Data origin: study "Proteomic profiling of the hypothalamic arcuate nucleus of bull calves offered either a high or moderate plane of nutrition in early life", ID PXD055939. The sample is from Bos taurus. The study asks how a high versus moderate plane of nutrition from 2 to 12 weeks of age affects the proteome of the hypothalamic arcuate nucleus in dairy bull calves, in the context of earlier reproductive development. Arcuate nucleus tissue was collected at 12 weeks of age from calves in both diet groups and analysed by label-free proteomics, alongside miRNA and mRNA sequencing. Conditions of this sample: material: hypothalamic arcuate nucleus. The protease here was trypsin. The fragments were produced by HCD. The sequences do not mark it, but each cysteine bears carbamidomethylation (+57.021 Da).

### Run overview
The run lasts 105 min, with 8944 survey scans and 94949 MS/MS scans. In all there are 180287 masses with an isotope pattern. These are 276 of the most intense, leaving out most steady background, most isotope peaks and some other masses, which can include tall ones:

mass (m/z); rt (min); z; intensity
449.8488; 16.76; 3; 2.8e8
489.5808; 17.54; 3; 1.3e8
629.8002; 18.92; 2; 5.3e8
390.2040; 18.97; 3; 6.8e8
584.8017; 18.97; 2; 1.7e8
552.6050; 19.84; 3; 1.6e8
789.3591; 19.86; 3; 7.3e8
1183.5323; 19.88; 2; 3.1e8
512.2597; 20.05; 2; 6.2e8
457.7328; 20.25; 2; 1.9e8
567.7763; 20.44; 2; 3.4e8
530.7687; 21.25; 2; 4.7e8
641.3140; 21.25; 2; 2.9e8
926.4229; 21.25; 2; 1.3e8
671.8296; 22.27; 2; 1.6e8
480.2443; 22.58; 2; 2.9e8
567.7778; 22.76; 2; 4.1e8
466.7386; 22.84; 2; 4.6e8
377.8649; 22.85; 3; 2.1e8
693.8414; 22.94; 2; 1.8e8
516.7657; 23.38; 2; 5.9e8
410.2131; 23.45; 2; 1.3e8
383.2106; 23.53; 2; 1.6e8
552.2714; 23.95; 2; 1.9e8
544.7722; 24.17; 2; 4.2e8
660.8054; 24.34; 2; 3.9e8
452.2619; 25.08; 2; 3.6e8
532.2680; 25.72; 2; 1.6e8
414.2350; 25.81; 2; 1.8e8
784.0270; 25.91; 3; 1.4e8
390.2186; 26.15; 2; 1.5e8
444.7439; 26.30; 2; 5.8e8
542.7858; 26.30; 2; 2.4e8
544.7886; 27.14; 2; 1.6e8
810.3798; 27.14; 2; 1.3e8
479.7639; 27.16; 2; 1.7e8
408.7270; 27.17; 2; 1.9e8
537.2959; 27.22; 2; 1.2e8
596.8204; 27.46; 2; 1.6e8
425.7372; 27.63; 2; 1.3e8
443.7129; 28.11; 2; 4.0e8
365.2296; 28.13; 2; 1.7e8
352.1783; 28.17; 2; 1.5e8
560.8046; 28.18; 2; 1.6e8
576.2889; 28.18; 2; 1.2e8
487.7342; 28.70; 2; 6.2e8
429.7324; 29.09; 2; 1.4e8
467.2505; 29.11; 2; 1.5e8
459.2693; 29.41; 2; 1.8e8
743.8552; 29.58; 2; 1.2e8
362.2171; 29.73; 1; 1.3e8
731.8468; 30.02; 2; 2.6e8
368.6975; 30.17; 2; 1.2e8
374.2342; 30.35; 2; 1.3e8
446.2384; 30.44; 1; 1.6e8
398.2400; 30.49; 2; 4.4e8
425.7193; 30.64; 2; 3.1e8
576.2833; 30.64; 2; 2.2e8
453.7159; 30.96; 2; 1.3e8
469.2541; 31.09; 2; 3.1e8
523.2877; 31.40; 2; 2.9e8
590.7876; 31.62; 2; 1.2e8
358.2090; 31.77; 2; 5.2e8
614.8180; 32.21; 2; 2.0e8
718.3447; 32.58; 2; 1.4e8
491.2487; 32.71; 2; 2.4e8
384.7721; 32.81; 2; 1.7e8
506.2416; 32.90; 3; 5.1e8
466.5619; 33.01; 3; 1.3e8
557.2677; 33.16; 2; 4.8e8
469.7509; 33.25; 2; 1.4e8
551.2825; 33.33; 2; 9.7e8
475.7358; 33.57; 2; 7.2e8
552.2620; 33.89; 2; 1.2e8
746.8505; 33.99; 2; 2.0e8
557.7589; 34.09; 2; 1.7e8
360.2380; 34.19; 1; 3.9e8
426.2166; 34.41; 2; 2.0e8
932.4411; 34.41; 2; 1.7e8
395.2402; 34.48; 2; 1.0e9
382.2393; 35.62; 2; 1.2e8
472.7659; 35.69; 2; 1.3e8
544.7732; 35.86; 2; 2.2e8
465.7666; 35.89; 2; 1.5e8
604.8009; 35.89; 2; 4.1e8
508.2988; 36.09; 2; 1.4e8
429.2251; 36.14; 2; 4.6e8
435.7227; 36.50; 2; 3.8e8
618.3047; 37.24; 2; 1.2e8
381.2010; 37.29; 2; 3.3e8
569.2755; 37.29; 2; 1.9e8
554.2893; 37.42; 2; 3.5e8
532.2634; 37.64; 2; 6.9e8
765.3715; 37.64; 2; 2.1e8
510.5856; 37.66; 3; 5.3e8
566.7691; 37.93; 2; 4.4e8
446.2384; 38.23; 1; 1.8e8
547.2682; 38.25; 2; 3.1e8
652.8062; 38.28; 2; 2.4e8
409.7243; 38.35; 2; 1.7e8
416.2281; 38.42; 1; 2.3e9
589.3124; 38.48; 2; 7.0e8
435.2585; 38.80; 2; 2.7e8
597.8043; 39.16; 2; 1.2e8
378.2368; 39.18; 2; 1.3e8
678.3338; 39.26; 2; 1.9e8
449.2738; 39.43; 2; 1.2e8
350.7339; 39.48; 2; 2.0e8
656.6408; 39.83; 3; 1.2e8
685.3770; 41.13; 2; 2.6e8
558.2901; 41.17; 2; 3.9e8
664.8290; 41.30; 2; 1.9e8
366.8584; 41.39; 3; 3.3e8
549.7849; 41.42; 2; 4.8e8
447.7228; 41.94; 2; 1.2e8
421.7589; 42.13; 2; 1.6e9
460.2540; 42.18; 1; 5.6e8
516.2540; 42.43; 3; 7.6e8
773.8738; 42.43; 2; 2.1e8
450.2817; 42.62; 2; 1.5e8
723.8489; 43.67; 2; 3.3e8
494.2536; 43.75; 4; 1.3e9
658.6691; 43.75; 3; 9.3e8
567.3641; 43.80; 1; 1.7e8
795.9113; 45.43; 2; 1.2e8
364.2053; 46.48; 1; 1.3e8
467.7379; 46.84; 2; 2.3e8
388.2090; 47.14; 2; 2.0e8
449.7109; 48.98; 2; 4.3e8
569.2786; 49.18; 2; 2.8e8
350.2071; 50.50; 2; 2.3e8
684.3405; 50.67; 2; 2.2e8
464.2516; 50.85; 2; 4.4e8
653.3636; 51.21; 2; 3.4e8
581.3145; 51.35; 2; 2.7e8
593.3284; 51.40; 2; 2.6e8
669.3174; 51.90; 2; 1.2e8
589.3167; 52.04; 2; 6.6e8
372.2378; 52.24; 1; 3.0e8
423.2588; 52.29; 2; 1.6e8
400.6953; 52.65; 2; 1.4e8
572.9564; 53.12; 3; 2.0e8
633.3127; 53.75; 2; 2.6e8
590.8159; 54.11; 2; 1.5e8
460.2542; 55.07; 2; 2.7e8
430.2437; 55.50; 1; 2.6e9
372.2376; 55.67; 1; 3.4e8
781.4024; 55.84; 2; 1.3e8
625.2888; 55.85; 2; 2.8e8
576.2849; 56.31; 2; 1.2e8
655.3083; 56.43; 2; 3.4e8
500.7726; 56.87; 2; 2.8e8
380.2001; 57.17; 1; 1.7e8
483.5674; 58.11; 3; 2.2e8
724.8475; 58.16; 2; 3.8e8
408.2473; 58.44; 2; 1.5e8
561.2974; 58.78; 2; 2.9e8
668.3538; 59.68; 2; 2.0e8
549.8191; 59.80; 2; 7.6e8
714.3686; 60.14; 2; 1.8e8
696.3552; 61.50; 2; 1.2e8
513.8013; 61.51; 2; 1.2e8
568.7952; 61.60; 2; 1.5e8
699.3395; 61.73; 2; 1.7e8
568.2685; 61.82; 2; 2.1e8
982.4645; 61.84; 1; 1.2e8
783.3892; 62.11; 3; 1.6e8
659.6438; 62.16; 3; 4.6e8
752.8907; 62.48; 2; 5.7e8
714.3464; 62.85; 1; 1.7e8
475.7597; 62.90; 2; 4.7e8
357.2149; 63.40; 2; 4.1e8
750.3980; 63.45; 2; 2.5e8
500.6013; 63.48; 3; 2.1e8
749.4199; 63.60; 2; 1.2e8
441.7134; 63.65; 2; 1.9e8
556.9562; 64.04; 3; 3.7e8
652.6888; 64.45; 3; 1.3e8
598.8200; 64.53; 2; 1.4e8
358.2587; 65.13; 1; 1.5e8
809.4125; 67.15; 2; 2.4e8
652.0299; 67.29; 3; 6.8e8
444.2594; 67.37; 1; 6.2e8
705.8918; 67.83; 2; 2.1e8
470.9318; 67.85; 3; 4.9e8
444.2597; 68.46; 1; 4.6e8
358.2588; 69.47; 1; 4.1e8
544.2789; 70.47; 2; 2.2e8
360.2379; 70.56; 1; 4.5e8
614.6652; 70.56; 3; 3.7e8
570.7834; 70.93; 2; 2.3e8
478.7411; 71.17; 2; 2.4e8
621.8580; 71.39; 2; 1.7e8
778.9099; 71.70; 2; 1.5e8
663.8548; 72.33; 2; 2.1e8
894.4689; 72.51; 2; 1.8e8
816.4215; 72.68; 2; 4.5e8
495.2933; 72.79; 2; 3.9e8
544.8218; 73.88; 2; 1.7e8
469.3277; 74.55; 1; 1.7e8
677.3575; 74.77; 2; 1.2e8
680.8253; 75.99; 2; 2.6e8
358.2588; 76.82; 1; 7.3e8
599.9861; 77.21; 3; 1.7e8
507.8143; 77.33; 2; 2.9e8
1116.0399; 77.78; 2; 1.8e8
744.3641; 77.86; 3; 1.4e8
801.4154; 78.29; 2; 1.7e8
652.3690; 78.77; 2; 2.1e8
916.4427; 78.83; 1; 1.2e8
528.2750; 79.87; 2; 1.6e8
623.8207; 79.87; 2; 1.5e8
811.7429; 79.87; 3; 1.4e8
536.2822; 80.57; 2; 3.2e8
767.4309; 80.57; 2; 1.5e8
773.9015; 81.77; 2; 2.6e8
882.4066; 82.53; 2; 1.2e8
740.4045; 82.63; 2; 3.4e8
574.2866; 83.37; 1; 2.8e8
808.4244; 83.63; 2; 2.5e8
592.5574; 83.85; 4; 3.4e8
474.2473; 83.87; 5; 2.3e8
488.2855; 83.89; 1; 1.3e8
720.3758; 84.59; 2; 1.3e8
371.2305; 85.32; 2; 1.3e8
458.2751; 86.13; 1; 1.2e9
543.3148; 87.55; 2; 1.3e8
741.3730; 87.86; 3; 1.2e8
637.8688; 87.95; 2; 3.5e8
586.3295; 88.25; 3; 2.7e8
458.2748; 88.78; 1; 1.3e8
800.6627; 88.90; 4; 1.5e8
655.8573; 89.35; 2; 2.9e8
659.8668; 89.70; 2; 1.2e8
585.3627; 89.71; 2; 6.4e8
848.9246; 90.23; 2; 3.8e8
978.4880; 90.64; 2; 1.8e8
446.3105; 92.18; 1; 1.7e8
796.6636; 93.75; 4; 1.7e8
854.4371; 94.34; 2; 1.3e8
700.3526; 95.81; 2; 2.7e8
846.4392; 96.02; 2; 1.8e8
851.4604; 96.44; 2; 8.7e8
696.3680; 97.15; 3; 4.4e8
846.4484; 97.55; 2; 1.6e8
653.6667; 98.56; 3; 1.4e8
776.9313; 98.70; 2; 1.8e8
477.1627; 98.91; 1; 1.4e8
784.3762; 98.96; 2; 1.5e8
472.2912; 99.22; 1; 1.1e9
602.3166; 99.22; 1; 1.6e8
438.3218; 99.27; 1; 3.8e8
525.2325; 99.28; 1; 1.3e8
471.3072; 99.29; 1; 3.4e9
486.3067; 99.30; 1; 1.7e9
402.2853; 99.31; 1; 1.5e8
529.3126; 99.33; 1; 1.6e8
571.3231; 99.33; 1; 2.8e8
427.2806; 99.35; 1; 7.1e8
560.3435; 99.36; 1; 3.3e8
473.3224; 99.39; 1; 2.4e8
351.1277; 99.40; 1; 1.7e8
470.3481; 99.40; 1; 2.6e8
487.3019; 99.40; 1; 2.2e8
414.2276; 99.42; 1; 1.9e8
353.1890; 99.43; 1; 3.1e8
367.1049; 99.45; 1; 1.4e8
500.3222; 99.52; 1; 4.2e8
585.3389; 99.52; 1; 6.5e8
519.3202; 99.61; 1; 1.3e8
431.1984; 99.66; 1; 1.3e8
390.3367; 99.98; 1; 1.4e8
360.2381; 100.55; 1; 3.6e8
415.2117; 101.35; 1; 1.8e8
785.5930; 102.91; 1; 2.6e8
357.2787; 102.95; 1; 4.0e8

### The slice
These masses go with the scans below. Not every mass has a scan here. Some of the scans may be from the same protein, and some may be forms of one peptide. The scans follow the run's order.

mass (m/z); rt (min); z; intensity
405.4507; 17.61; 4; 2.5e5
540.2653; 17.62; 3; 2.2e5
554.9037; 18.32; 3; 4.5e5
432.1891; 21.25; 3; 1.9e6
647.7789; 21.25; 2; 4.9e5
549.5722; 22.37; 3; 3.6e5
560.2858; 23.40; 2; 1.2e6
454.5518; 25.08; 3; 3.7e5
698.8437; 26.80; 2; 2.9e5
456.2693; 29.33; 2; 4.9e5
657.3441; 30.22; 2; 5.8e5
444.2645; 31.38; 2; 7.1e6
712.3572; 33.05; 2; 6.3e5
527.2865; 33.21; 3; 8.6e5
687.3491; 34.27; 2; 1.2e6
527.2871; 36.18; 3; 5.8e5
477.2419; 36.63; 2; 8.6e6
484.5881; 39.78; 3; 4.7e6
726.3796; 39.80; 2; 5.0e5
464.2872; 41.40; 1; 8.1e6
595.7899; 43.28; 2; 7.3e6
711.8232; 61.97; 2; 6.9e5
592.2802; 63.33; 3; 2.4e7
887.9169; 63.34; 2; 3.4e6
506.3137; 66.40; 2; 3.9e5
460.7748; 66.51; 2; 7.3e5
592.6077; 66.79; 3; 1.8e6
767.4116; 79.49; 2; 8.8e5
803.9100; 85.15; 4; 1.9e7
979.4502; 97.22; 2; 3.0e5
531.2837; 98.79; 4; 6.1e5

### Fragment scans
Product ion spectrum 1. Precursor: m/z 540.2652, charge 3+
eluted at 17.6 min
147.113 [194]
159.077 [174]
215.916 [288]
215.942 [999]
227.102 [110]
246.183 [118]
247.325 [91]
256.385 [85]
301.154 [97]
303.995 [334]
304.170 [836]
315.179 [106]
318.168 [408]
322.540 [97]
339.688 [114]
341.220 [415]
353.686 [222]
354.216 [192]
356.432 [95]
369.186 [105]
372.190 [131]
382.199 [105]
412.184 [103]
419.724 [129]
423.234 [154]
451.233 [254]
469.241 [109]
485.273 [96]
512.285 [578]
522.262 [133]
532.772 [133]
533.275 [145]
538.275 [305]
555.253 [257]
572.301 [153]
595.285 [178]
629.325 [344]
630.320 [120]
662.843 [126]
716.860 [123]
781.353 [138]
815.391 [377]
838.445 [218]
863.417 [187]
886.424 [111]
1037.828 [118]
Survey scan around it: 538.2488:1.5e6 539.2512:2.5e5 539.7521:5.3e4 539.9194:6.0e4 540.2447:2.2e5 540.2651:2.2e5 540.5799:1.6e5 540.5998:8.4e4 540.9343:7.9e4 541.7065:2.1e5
Match: GEPRDPEPTHQEVK
Reliability: high, 90%
Annotated peaks:
147.113 y1
159.077 a2
246.183 y2
419.724 y7^2
485.273 y4-H2O
532.772 y9^2
533.275 y9^2+i
555.253 b5
716.860 y12^2
781.353 b7
838.445 y7

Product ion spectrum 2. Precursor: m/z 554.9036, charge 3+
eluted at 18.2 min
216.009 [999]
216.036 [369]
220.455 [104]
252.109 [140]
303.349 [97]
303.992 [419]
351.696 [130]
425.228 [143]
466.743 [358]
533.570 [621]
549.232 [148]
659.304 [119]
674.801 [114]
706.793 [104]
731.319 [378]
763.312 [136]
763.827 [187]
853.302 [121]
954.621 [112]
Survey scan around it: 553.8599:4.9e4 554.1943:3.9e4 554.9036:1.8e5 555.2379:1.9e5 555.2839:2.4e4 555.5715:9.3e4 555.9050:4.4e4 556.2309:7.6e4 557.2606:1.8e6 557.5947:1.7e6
Match: HNM[Oxidation]CGDTEEERIR
Reliability: high, 90%
Annotated peaks:
252.109 b2
351.696 y5^2
466.743 y7^2
533.570 precursor-CH4SO^3
549.232 precursor-NH3^3
731.319 y12-CH4SO^2
763.312 y12^2

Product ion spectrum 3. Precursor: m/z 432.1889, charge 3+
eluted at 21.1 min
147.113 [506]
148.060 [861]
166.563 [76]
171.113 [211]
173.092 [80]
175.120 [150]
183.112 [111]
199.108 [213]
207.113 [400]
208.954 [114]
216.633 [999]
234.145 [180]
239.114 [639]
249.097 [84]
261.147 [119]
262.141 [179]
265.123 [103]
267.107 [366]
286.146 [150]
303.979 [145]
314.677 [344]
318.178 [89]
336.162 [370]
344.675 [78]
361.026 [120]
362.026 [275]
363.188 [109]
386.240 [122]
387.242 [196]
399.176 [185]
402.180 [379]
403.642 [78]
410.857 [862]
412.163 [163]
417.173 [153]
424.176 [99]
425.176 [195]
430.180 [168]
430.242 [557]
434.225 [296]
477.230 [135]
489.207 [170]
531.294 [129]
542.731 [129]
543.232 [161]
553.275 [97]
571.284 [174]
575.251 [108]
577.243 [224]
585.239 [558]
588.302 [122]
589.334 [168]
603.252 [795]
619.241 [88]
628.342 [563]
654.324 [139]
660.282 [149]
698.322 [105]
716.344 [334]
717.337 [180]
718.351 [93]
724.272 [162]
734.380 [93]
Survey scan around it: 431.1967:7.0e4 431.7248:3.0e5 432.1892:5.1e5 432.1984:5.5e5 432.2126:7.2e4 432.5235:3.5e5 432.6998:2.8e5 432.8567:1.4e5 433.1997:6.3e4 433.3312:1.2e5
Match: HEYFM[Oxidation]HATDK
Reliability: very high, 99%
Annotated peaks:
147.113 y1
173.092 y3-H2O^2
239.114 a2
249.097 b2-H2O
262.141 y2
267.107 b2
286.146 y5^2
363.188 y3
402.180 a3
410.857 precursor-CH4SO^3
412.163 b3-H2O
425.176 int. HATD
430.180 b3
434.225 y4
553.275 y5-H2O
571.284 y5
577.243 b4
654.324 y6-CH4SO
660.282 b5-CH4SO
724.272 b5

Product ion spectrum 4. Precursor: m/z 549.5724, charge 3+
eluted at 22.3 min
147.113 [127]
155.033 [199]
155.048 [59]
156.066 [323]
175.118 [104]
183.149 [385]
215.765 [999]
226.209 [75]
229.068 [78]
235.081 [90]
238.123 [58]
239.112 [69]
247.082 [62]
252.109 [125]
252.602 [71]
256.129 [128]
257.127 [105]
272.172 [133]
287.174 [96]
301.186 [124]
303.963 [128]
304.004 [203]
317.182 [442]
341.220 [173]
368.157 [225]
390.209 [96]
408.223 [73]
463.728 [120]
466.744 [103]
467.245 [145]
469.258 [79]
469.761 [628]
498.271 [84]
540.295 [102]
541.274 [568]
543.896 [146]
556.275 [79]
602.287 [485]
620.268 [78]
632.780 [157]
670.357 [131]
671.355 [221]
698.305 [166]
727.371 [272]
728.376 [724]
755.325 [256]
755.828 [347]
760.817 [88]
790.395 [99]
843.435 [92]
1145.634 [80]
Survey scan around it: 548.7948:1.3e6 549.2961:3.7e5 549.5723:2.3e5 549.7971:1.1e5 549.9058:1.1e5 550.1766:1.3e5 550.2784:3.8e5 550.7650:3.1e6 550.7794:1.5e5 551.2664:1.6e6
Compared with scan 2, the neutral mass is about 15.99 Da lighter. Shared peaks include that scan's b2 and y7^2. Moved by the same mass, divided by the ion's charge: scan 2's y12^2 to 755.325.
Match: HNMCGDTEEERIR
Reliability: high, 90%
Annotated peaks:
175.118 y1
235.081 b2-NH3
252.109 b2
287.174 y4^2
466.744 y7^2
543.896 precursor-NH3^3
632.780 y10^2
698.305 y11^2
755.325 y12^2
755.828 y12^2+i

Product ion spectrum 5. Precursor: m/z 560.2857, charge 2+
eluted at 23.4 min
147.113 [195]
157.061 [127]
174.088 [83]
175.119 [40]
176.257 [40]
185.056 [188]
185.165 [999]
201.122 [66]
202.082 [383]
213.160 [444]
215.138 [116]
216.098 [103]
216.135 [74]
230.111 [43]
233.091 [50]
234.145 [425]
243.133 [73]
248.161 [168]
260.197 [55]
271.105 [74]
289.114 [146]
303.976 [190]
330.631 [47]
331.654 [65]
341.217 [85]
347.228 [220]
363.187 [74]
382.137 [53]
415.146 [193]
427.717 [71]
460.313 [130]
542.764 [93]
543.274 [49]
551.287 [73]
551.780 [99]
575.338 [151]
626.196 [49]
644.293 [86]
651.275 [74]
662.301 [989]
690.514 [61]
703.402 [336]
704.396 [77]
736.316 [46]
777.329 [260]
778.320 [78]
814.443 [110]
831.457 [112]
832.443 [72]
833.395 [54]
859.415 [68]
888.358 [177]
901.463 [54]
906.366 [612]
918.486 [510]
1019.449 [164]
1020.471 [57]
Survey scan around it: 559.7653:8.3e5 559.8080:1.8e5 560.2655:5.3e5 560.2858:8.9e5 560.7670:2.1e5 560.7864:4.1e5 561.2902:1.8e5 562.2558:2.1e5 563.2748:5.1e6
Match: SNSQQDIISK
Reliability: very high, 99%
Annotated peaks:
147.113 y1
174.088 a2
185.056 b2-NH3
202.082 b2
216.135 y2-H2O
234.145 y2
271.105 b3-H2O
289.114 b3
347.228 y3
460.313 y4
551.287 precursor-H2O^2
551.780 precursor-NH3^2
575.338 y5
703.402 y6
814.443 y7-NH3
831.457 y7
901.463 y8-NH3
918.486 y8
Likely interfering peptide: VLEDPSDDTK/2 at m/z 559.76, with b2 213.160, y2 248.161, y3 363.187, y6 662.301, y7 777.329, y8 906.366, y9 1019.449

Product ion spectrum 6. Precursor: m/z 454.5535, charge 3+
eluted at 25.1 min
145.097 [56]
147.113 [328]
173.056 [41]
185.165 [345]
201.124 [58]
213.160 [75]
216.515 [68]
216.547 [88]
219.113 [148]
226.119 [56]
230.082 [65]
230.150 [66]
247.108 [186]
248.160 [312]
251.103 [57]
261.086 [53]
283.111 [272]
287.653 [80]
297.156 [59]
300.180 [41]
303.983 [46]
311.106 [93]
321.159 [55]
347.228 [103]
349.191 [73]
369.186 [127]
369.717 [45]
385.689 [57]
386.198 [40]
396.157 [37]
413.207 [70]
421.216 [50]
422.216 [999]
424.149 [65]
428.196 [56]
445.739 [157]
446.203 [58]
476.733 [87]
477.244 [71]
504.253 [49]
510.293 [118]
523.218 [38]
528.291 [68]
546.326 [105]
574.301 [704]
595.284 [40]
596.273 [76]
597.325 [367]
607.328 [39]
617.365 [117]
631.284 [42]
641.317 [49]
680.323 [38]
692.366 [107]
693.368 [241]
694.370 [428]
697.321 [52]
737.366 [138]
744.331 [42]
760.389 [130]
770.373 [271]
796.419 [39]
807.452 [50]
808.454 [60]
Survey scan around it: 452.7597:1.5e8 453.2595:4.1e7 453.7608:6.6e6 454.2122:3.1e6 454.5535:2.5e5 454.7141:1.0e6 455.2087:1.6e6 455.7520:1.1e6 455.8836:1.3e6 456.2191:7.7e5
Match: EYVESLHQNSR
Reliability: high, 90%
Annotated peaks:
321.159 y5^2
369.186 y6-NH3^2
421.216 y7^2
476.733 y8-H2O^2
504.253 y4
641.317 y5
737.366 y6-NH3
Likely interfering peptide: M[Oxidation]YSYVTK/2 at m/z 454.21, with y1 147.113, y2 248.160, b2 311.106, y3 347.228, y4 510.293, y5 597.325, y6 760.389

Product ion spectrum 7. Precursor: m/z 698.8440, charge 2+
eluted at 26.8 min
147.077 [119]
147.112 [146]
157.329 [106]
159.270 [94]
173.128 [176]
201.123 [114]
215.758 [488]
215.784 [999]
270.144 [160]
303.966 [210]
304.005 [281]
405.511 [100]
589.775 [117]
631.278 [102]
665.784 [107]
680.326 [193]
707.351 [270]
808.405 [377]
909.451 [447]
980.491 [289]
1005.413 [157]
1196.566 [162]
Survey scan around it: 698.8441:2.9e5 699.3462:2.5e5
Match: LSSEATTSGTSDLK
Reliability: high, 90%
Annotated peaks:
147.112 y1
173.128 a2
201.123 b2
270.144 b3-H2O
589.775 y12-H2O^2
707.351 y7
808.405 y8
909.451 y9
980.491 y10
1196.566 y12

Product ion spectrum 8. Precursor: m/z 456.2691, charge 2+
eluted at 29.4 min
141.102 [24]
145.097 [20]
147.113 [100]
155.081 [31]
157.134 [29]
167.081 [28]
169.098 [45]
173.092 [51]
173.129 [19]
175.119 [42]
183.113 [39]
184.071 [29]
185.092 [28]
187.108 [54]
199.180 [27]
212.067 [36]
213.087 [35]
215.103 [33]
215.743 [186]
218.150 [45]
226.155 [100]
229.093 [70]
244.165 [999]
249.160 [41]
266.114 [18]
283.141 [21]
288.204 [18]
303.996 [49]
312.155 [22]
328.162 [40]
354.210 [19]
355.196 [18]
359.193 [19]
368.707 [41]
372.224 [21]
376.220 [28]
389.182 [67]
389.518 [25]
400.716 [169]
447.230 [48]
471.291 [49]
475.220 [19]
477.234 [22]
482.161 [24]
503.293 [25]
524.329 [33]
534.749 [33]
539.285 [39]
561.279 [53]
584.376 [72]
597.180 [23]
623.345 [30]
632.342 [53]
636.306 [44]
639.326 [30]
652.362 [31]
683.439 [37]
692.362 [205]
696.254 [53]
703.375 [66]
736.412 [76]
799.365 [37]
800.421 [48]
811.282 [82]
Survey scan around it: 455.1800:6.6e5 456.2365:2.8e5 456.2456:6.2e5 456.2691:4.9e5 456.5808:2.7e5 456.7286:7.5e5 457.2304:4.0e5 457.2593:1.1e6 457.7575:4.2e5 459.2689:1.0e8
Match: NNVLVQPK
Reliability: very high, 99%
Annotated peaks:
147.113 y1
212.067 b2-NH3
226.155 y2-H2O
229.093 b2
244.165 y2
328.162 b3
355.196 y3-NH3
372.224 y3
471.291 y4
584.376 y5
683.439 y6

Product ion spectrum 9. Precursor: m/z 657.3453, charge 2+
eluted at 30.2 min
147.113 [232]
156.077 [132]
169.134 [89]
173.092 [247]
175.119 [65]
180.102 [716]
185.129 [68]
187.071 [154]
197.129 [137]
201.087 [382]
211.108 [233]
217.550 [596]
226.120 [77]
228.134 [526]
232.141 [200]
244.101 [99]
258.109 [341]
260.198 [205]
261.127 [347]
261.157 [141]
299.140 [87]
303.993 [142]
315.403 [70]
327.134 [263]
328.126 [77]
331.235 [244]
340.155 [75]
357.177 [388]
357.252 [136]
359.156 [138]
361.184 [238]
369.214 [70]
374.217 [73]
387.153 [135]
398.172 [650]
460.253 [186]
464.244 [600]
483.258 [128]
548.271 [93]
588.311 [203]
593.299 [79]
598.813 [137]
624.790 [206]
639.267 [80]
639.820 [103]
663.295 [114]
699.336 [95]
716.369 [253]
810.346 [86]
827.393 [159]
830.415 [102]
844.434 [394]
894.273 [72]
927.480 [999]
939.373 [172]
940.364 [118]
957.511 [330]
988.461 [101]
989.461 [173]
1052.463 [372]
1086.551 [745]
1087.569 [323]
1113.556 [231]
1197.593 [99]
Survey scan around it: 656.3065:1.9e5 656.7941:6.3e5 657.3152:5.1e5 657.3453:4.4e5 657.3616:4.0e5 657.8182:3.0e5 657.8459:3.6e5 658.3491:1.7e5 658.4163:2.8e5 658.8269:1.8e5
Match: VQELQQQVEGR
Reliability: very high, 99%
Annotated peaks:
175.119 y1
211.108 b2-NH3
228.134 b2
232.141 y2
340.155 b3-NH3
357.177 b3
361.184 y3
460.253 y4
588.311 y5
699.336 y6-NH3
716.369 y6
844.434 y7
957.511 y8
1086.551 y9
1197.593 y10-NH3
Likely interfering peptide: LM[Oxidation]IEM[Oxidation]DGTENK/2 at m/z 656.79, with y1 147.113, b2 261.127, y2 261.157, y5 548.271, y6 663.295, y8 939.373, y9 1052.463

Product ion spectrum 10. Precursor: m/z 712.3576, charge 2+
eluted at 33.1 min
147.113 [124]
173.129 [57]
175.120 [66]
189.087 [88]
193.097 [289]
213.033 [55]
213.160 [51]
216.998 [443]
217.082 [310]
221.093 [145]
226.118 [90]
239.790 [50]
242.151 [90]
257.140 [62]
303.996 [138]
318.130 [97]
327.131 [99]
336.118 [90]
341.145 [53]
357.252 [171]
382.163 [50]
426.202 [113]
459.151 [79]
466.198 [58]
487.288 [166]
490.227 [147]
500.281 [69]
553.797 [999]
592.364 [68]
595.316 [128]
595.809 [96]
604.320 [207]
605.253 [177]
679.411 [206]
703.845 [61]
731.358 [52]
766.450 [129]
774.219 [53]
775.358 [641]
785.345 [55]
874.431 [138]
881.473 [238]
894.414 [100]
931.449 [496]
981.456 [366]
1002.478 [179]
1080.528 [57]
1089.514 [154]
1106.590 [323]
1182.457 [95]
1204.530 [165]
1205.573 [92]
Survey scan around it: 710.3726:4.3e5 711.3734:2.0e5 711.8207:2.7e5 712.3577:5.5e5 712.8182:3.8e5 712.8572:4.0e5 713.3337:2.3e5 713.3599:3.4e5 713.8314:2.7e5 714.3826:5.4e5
Match: SETPQDSPGPAPLK
Reliability: very high, 99%
Annotated peaks:
147.113 y1
189.087 a2
217.082 b2
226.118 int. GPA
318.130 b3
341.145 int. PQD
357.252 y3
553.797 y11^2
595.316 y12-H2O^2
595.809 y12-NH3^2
604.320 y12^2
679.411 y7
703.845 precursor-NH3^2
766.450 y8
881.473 y9
1106.590 y11
Likely interfering peptide: GDATVSYEDPATAK/2 at m/z 712.83, with y5 487.288, y7 731.358, y9 981.456, y10 1080.528

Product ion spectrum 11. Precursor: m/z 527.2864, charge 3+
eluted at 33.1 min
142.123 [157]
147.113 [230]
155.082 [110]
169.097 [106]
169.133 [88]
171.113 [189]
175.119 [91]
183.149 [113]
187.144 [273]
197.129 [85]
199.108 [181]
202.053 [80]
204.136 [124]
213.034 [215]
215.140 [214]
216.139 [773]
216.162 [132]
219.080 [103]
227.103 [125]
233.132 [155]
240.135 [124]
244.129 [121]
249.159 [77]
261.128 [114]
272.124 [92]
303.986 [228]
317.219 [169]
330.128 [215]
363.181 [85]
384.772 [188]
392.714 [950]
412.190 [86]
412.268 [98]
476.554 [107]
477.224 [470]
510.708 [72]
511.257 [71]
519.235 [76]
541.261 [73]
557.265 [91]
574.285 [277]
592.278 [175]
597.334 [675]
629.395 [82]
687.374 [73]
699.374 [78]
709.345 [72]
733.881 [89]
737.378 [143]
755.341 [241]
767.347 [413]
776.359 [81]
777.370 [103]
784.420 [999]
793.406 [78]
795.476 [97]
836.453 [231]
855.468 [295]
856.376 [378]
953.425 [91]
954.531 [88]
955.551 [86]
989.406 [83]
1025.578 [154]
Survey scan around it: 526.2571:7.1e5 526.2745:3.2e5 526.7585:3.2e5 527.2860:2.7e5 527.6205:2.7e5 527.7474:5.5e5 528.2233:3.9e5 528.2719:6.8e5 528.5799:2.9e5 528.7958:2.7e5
Match: LTGDPAAVTNDIHKK
Reliability: very high, 99%
Annotated peaks:
147.113 y1
187.144 a2
197.129 b2-H2O
215.140 b2
412.268 y3
597.334 y11^2
733.881 y14^2
855.468 y7
954.531 y8
1025.578 y9

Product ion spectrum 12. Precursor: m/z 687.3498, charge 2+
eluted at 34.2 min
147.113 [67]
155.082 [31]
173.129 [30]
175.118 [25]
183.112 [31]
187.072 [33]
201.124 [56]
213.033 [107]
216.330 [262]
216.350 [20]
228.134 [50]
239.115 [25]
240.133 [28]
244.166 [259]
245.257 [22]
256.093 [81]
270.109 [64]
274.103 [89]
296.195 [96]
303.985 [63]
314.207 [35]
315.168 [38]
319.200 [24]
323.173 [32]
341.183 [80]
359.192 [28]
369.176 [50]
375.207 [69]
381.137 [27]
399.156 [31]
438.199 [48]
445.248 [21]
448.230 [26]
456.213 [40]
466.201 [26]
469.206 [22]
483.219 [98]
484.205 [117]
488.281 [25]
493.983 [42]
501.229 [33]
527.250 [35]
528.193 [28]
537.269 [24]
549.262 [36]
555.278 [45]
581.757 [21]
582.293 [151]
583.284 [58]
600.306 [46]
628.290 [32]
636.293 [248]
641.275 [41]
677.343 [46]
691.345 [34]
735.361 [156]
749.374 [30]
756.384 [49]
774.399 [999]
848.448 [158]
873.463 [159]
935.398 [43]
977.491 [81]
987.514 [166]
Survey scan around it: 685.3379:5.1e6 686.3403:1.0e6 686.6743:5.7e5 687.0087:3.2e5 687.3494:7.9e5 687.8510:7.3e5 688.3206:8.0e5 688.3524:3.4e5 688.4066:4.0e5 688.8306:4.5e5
Match: EGSLNVPTQETAK
Reliability: very high, 99%
Annotated peaks:
147.113 y1
187.072 b2
201.124 y2-NH3
228.134 int. LN
256.093 b3-H2O
274.103 b3
315.168 int. SLN
319.200 y3
369.176 b4-H2O
483.219 b5-H2O
484.205 b5-NH3
501.229 b5
582.293 b6-H2O
583.284 b6-NH3
600.306 b6
628.290 int. PTQETA
677.343 y6
756.384 y7-H2O
774.399 y7
873.463 y8
987.514 y9

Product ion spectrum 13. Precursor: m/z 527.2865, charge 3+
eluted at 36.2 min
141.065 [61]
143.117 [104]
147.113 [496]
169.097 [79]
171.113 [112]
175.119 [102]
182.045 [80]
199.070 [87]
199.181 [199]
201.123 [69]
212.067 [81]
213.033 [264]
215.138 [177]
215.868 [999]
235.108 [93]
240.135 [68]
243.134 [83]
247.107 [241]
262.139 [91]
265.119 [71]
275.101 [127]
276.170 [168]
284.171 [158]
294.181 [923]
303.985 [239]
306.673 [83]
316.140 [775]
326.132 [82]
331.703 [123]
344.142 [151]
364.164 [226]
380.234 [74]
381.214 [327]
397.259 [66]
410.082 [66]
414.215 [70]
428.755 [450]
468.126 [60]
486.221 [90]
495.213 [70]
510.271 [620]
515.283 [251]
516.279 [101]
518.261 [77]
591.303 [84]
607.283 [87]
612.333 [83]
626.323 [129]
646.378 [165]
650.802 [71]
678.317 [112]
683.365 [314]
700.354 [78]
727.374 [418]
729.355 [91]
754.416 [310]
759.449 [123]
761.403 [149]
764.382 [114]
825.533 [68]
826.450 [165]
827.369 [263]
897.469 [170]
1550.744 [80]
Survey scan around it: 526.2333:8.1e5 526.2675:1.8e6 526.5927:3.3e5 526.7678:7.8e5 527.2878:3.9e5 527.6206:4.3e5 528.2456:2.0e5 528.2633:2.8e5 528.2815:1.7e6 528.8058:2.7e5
Match: KLTGDPAAVTNDIHK
Reliability: very high, 99%
Annotated peaks:
147.113 y1
240.135 int. PAA
284.171 y2
306.673 b6^2
380.234 y3-NH3
397.259 y3
515.283 b5
612.333 b6
626.323 y5
683.365 b7
727.374 y6
754.416 b8
826.450 y7
897.469 y8

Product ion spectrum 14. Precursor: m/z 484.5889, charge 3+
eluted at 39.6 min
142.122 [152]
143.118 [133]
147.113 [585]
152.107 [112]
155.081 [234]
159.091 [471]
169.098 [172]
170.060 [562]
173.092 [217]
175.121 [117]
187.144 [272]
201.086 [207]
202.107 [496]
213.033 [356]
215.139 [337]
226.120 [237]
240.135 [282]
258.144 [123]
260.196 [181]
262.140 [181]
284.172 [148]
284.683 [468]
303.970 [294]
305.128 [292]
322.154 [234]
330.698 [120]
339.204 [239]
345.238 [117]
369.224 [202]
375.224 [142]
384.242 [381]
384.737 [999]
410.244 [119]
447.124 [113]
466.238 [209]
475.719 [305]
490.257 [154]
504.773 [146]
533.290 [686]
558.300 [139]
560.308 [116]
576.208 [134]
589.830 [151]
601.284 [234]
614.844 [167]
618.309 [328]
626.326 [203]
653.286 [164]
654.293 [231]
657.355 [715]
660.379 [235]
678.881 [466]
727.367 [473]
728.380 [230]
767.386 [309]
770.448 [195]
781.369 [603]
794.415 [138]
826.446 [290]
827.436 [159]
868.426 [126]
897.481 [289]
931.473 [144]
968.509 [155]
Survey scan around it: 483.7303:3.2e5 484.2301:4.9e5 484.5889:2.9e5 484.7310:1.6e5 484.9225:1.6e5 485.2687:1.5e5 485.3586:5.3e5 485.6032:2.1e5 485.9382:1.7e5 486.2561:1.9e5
Against scan 11, this peptide measures about 128.09 Da lighter. Recurring here: scan 11's b2 and y1. Shifted by that mass, divided by the ion's charge: that scan's y3 to 284.172 (y2 here), y7 to 727.367 (y6 here), y9 to 897.481 (y8 here), y11^2 to 533.290 (y10^2 here).
Match: LTGDPAAVTNDIHK
Reliability: very high, 99%
Annotated peaks:
147.113 y1
187.144 a2
215.139 b2
240.135 int. PAA
284.172 y2
339.204 int. PAAV
533.290 y10^2
727.367 y6
897.481 y8
968.509 y9

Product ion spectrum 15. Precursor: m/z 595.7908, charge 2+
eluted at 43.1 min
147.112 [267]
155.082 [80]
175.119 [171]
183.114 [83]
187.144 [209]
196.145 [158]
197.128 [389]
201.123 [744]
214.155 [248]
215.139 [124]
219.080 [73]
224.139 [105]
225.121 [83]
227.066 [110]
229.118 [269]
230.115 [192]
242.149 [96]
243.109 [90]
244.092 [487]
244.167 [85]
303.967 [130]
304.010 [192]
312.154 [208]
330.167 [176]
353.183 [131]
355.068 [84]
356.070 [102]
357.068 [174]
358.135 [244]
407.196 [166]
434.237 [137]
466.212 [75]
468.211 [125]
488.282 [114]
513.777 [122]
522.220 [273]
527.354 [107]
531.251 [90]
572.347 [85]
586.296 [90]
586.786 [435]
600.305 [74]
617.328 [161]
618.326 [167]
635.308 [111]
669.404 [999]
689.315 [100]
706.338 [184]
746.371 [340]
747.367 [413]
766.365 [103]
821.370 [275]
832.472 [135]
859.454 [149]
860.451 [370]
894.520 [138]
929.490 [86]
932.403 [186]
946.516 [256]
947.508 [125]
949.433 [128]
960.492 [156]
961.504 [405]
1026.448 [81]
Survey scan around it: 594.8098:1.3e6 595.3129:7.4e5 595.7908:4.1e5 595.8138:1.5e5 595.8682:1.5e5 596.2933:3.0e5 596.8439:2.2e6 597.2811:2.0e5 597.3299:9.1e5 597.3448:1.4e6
Match: QIQDAIDMEK
Reliability: very high, 99%
Annotated peaks:
147.112 y1
214.155 a2
224.139 b2-H2O
225.121 b2-NH3
242.149 b2
353.183 b3-NH3
407.196 y3
466.212 y8-H2O^2
468.211 b4-NH3
522.220 y4
586.786 precursor-H2O^2
635.308 y5
689.315 y6-NH3
706.338 y6
766.365 b7-H2O
821.370 y7
932.403 y8-NH3
949.433 y8
1026.448 b9-H2O

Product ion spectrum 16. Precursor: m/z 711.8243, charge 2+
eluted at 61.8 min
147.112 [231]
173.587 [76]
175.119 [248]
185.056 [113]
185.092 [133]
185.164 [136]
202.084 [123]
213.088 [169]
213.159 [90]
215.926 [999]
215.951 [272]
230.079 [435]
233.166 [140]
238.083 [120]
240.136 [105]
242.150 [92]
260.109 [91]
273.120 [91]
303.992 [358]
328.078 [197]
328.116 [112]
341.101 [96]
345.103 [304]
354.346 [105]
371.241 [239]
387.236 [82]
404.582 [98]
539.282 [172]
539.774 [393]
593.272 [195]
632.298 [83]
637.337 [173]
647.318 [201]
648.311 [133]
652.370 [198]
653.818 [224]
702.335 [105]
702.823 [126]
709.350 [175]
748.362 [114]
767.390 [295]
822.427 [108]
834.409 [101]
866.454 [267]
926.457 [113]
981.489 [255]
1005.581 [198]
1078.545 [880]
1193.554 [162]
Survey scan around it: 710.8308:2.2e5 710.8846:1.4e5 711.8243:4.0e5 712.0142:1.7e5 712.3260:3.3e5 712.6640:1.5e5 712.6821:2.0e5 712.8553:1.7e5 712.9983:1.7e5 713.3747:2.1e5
Match: DNDPDVDLFSGTK
Reliability: very high, 99%
Annotated peaks:
147.112 y1
185.092 int. DP-CO
202.084 a2
213.088 int. DP
230.079 b2
328.078 b3-NH3
328.116 int. DPD
345.103 b3
539.282 y5
539.774 y10^2
652.370 y6
702.823 precursor-H2O^2
767.390 y7
866.454 y8
981.489 y9
1078.545 y10
1193.554 y11

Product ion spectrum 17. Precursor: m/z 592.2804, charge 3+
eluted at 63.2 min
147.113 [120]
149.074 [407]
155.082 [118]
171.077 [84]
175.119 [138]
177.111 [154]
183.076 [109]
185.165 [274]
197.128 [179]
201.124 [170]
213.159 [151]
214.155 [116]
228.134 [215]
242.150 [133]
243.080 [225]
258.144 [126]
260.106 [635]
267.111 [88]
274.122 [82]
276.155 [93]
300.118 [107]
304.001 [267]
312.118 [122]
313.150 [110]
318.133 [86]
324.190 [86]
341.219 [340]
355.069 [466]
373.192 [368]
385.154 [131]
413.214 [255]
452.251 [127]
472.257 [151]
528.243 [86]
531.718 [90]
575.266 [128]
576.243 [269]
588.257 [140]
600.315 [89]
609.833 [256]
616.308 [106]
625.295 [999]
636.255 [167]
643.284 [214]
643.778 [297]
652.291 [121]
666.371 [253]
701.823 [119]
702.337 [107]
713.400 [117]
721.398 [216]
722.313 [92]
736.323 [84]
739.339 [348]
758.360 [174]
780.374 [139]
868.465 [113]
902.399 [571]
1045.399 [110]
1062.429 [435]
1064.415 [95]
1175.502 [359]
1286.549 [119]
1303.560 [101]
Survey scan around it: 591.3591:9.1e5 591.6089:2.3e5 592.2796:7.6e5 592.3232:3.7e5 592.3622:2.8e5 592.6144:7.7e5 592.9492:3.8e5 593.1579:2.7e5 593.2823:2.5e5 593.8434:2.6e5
Match: MQLVQLCYNPDHEK
Reliability: very high, 99%
Annotated peaks:
147.113 y1
185.165 int. LV-CO
213.159 int. LV
214.155 int. QL-CO
228.134 int. VQ
242.150 int. QL
243.080 b2-NH3
258.144 y2-H2O
260.106 b2
274.122 int. LC
276.155 y2
313.150 y5^2
341.219 int. QLV
373.192 b3
413.214 y3
472.257 b4
528.243 y4
531.718 y8^2
588.257 y9^2
600.315 b5
625.295 y5
643.284 y10-H2O^2
643.778 y10-NH3^2
652.291 y10^2
701.823 y11^2
713.400 b6
722.313 y6-NH3
739.339 y6
758.360 y12^2
902.399 y7
1045.399 y8-NH3
1062.429 y8
1175.502 y9
1286.549 y10-NH3
1303.560 y10

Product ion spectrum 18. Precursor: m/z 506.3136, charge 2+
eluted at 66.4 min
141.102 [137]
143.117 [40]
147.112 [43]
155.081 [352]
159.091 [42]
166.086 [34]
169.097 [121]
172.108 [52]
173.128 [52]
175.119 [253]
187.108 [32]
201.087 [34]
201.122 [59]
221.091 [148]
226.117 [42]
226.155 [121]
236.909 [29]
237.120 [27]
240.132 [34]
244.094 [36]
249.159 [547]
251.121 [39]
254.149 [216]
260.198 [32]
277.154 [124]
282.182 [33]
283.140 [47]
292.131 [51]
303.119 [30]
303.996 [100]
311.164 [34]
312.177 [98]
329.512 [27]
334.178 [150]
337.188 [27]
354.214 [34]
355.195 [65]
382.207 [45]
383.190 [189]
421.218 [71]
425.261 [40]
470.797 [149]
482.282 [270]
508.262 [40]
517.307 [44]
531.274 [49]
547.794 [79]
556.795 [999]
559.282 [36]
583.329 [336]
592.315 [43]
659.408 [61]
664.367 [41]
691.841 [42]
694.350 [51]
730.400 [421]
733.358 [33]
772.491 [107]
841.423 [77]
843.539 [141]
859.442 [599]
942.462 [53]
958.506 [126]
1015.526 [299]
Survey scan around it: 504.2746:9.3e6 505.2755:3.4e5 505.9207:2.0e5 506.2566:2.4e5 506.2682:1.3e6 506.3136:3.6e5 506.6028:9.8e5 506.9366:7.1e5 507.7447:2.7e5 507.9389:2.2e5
Match: APALSLQALK
Reliability: high, 90%
Annotated peaks:
141.102 a2
147.112 y1
169.097 b2
240.132 b3
260.198 y2
470.797 y9^2
659.408 y6
664.367 b7-NH3
772.491 y7
843.539 y8
Likely interfering peptide: IYGAPGVEFTGLHR/3 at m/z 506.27, with y1 175.119, b2 277.154, y2 312.177, b3 334.178, y3 425.261, y4 482.282, y5 583.329, y6 730.400, y7 859.442, y8 958.506, y9 1015.526

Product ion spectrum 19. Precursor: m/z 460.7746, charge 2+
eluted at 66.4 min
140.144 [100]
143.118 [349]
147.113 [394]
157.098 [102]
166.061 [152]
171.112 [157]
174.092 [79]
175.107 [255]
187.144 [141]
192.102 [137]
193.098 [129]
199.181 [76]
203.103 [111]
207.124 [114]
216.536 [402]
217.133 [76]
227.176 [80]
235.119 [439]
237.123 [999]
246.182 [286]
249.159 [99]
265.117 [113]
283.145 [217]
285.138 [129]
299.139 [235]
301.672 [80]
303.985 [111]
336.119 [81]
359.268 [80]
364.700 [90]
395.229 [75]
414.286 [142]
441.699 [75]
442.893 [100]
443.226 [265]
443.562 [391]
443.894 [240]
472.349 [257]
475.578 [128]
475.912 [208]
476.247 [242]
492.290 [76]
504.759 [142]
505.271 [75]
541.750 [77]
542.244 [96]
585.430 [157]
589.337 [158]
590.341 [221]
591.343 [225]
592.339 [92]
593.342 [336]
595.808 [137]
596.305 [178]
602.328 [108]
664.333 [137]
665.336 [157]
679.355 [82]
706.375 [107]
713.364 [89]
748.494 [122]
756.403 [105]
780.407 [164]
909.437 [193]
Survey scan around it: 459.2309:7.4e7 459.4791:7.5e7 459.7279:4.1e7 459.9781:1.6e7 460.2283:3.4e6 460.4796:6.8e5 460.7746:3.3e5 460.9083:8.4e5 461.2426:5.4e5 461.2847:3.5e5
Match: GDYILIVK
Reliability: high, 90%
Annotated peaks:
147.113 y1
246.182 y2
336.119 b3
359.268 y3
472.349 y4
585.430 y5
748.494 y6

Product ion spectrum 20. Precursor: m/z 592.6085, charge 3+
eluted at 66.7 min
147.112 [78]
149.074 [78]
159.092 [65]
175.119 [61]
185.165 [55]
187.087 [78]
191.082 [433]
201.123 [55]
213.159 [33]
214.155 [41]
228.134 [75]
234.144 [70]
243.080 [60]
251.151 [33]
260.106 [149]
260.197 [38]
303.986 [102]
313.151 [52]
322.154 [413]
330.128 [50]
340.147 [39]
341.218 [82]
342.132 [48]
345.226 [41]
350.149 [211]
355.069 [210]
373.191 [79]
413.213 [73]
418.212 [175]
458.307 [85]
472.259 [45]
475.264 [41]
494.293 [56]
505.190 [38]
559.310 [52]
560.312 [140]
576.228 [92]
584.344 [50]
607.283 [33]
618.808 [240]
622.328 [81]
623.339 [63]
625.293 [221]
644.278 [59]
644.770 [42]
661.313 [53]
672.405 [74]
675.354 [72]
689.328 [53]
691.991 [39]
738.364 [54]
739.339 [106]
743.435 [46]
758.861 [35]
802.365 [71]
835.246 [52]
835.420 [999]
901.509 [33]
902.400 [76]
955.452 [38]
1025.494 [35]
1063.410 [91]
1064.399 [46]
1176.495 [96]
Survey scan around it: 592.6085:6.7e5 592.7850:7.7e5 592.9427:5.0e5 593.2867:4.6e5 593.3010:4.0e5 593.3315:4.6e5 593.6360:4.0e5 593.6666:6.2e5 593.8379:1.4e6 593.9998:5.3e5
Match: MQLVQ[Deamidated]LCYNPDHEK
Reliability: very low, 35%
Alternative assignments: MQLVQLCYN[Deamidated]PDHEK - very low, 30%; another sequence or form - very low, 35%
Annotated peaks (top candidate):
147.112 y1
243.080 b2-NH3
260.106 b2
313.151 y5^2
373.191 b3
413.213 y3
472.259 b4
607.283 y5-H2O
625.293 y5
739.339 y6
758.861 y12^2
902.400 y7

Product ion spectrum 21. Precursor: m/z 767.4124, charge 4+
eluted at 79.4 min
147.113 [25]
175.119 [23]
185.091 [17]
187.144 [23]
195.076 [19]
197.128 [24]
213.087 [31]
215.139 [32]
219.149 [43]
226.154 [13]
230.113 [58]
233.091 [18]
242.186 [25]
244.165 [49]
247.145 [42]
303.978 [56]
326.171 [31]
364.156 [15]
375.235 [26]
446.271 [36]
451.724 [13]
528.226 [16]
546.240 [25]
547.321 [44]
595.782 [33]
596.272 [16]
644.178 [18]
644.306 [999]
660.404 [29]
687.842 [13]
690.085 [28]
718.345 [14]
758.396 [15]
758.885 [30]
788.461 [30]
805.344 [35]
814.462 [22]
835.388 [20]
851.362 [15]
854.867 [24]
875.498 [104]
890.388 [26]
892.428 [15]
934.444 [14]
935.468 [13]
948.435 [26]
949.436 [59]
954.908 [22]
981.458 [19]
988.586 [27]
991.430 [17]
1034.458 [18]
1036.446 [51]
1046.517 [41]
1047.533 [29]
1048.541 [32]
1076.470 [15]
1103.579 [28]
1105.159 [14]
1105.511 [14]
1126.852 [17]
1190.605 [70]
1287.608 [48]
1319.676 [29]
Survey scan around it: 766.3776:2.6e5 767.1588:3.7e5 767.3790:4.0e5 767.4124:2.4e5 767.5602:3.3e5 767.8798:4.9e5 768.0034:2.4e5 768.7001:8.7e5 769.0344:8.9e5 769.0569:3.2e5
Match: TSQLNVGTSTDVSLKITESDLSQLTASIR with an M+2 precursor
Reliability: moderate, 75%
Alternative assignments: TSQLN[Deamidated]VGTSTDVSLKITESDLSQLTASIR with an M+1 precursor - very low, 10%; another sequence or form - very low, 15%
Annotated peaks (top candidate):
175.119 y1
375.235 y3
446.271 y4
547.321 y5
660.404 y6
758.396 y14-H2O^2
758.885 y14-NH3^2
788.461 y7
875.498 y8
988.586 y9
1319.676 y12

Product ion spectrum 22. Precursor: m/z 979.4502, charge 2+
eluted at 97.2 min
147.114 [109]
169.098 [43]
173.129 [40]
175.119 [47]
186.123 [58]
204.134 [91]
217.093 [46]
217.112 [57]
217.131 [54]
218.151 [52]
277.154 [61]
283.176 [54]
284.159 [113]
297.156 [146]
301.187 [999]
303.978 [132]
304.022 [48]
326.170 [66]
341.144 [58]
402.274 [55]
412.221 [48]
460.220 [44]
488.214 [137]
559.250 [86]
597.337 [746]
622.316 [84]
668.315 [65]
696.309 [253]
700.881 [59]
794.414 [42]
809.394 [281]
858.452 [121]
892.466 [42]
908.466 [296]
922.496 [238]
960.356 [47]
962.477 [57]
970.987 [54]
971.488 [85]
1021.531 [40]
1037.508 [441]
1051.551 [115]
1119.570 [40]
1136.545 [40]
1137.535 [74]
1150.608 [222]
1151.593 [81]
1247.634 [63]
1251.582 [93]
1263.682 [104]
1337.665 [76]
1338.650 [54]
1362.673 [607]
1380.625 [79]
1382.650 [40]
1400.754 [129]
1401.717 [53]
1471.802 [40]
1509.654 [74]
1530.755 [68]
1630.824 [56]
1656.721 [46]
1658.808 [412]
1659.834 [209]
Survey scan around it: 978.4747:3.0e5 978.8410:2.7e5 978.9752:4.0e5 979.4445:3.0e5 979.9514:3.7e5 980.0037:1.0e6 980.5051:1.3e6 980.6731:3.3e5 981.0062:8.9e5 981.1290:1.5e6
Match: TSLFEEDDEDDLFAIAK
Reliability: high, 90%
Annotated peaks:
147.114 y1
218.151 y2
284.159 b3-H2O
402.274 y4
892.466 y8
1021.531 y9
1136.545 y10
1251.582 y11
1380.625 y12
1509.654 y13
1656.721 y14

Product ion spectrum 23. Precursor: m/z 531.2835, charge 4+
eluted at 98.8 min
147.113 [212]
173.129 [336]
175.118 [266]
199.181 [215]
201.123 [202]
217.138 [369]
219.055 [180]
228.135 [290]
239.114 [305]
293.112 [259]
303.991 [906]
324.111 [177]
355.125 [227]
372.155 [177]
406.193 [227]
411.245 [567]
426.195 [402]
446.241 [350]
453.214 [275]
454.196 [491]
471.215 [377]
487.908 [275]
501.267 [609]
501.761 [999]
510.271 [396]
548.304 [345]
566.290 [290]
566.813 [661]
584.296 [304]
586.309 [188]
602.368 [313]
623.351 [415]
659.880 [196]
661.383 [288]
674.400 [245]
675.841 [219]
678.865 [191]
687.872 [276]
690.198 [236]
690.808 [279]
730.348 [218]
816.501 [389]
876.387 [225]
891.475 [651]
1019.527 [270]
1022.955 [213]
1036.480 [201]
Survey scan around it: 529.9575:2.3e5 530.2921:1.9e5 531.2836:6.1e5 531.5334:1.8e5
Match: unknown

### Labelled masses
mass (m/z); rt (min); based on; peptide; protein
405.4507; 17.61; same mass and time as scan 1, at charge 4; GEPRDPEPTHQEVK; WASHC2A
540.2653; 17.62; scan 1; GEPRDPEPTHQEVK; WASHC2A
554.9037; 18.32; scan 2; HNM[Oxidation]CGDTEEERIR; GSTM3
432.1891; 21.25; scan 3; HEYFM[Oxidation]HATDK; DAG1
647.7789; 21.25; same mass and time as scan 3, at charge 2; HEYFM[Oxidation]HATDK; DAG1
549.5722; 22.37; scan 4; HNMCGDTEEERIR; GSTM3
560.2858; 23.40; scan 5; SNSQQDIISK; WASHC2A
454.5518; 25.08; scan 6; EYVESLHQNSR; SGSM2
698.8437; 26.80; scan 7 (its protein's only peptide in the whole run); LSSEATTSGTSDLK; PHACTR2 (rests on one peptide)
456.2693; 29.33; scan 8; NNVLVQPK; SGSM2
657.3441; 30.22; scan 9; VQELQQQVEGR; SGSM2
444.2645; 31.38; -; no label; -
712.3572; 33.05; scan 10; SETPQDSPGPAPLK; WASHC2A
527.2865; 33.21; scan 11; LTGDPAAVTNDIHKK; DAG1
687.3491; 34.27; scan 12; EGSLNVPTQETAK; WASHC2A
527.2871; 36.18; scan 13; KLTGDPAAVTNDIHK; DAG1
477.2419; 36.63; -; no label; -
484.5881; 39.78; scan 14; LTGDPAAVTNDIHK; DAG1
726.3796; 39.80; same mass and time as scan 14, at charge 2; LTGDPAAVTNDIHK; DAG1
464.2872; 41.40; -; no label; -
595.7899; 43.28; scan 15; QIQDAIDMEK; ATP5PB
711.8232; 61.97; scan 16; DNDPDVDLFSGTK; WASHC2A
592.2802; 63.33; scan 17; MQLVQLCYNPDHEK; GSTM3
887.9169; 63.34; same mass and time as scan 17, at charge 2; MQLVQLCYNPDHEK; GSTM3
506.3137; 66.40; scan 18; APALSLQALK; SGSM2
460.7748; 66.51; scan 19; GDYILIVK; FLNC
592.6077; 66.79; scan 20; MQLVQ[Deamidated]LCYNPDHEK (only a guess); GSTM3, if the peptide is right
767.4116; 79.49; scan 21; TSQLNVGTSTDVSLKITESDLSQLTASIR with an M+2 precursor (uncertain); FLNC
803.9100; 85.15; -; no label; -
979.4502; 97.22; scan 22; TSLFEEDDEDDLFAIAK; WASHC2A
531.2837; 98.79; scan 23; no label; -

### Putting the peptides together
- Scans 1, 5, 10, 12, 16 and 22: 6 peptides of WASH complex subunit 2A (WASHC2A, F1MTG3). These scans cover residues 640-653, 658-674, 763-775, 851-863, 930-943 and 1213-1222 of its 1333 residues.
- Scans 2, 4 and 17: 2 peptides of Glutathione S-transferase (GSTM3, Q2KIV8). These scans cover residues 88-100 and 113-126 of its 225 residues. Scan 20 may belong here too.
- Scans 3, 11, 13 and 14: 4 peptides of Dystroglycan 1 (DAG1, O18738). These scans cover residues 573-582 and 611-626 of its 895 residues.
- Scans 6, 8, 9 and 18: 4 peptides of Small G protein signaling modulator 2 (SGSM2, A0AAA9S980). These scans cover residues 94-104, 124-133, 250-260 and 268-275 of its 1054 residues.
- Scans 19 and 21: 2 peptides of Filamin C (FLNC, A0A3Q1LV98). These scans cover residues 1949-1977 and 2697-2704 of its 2720 residues.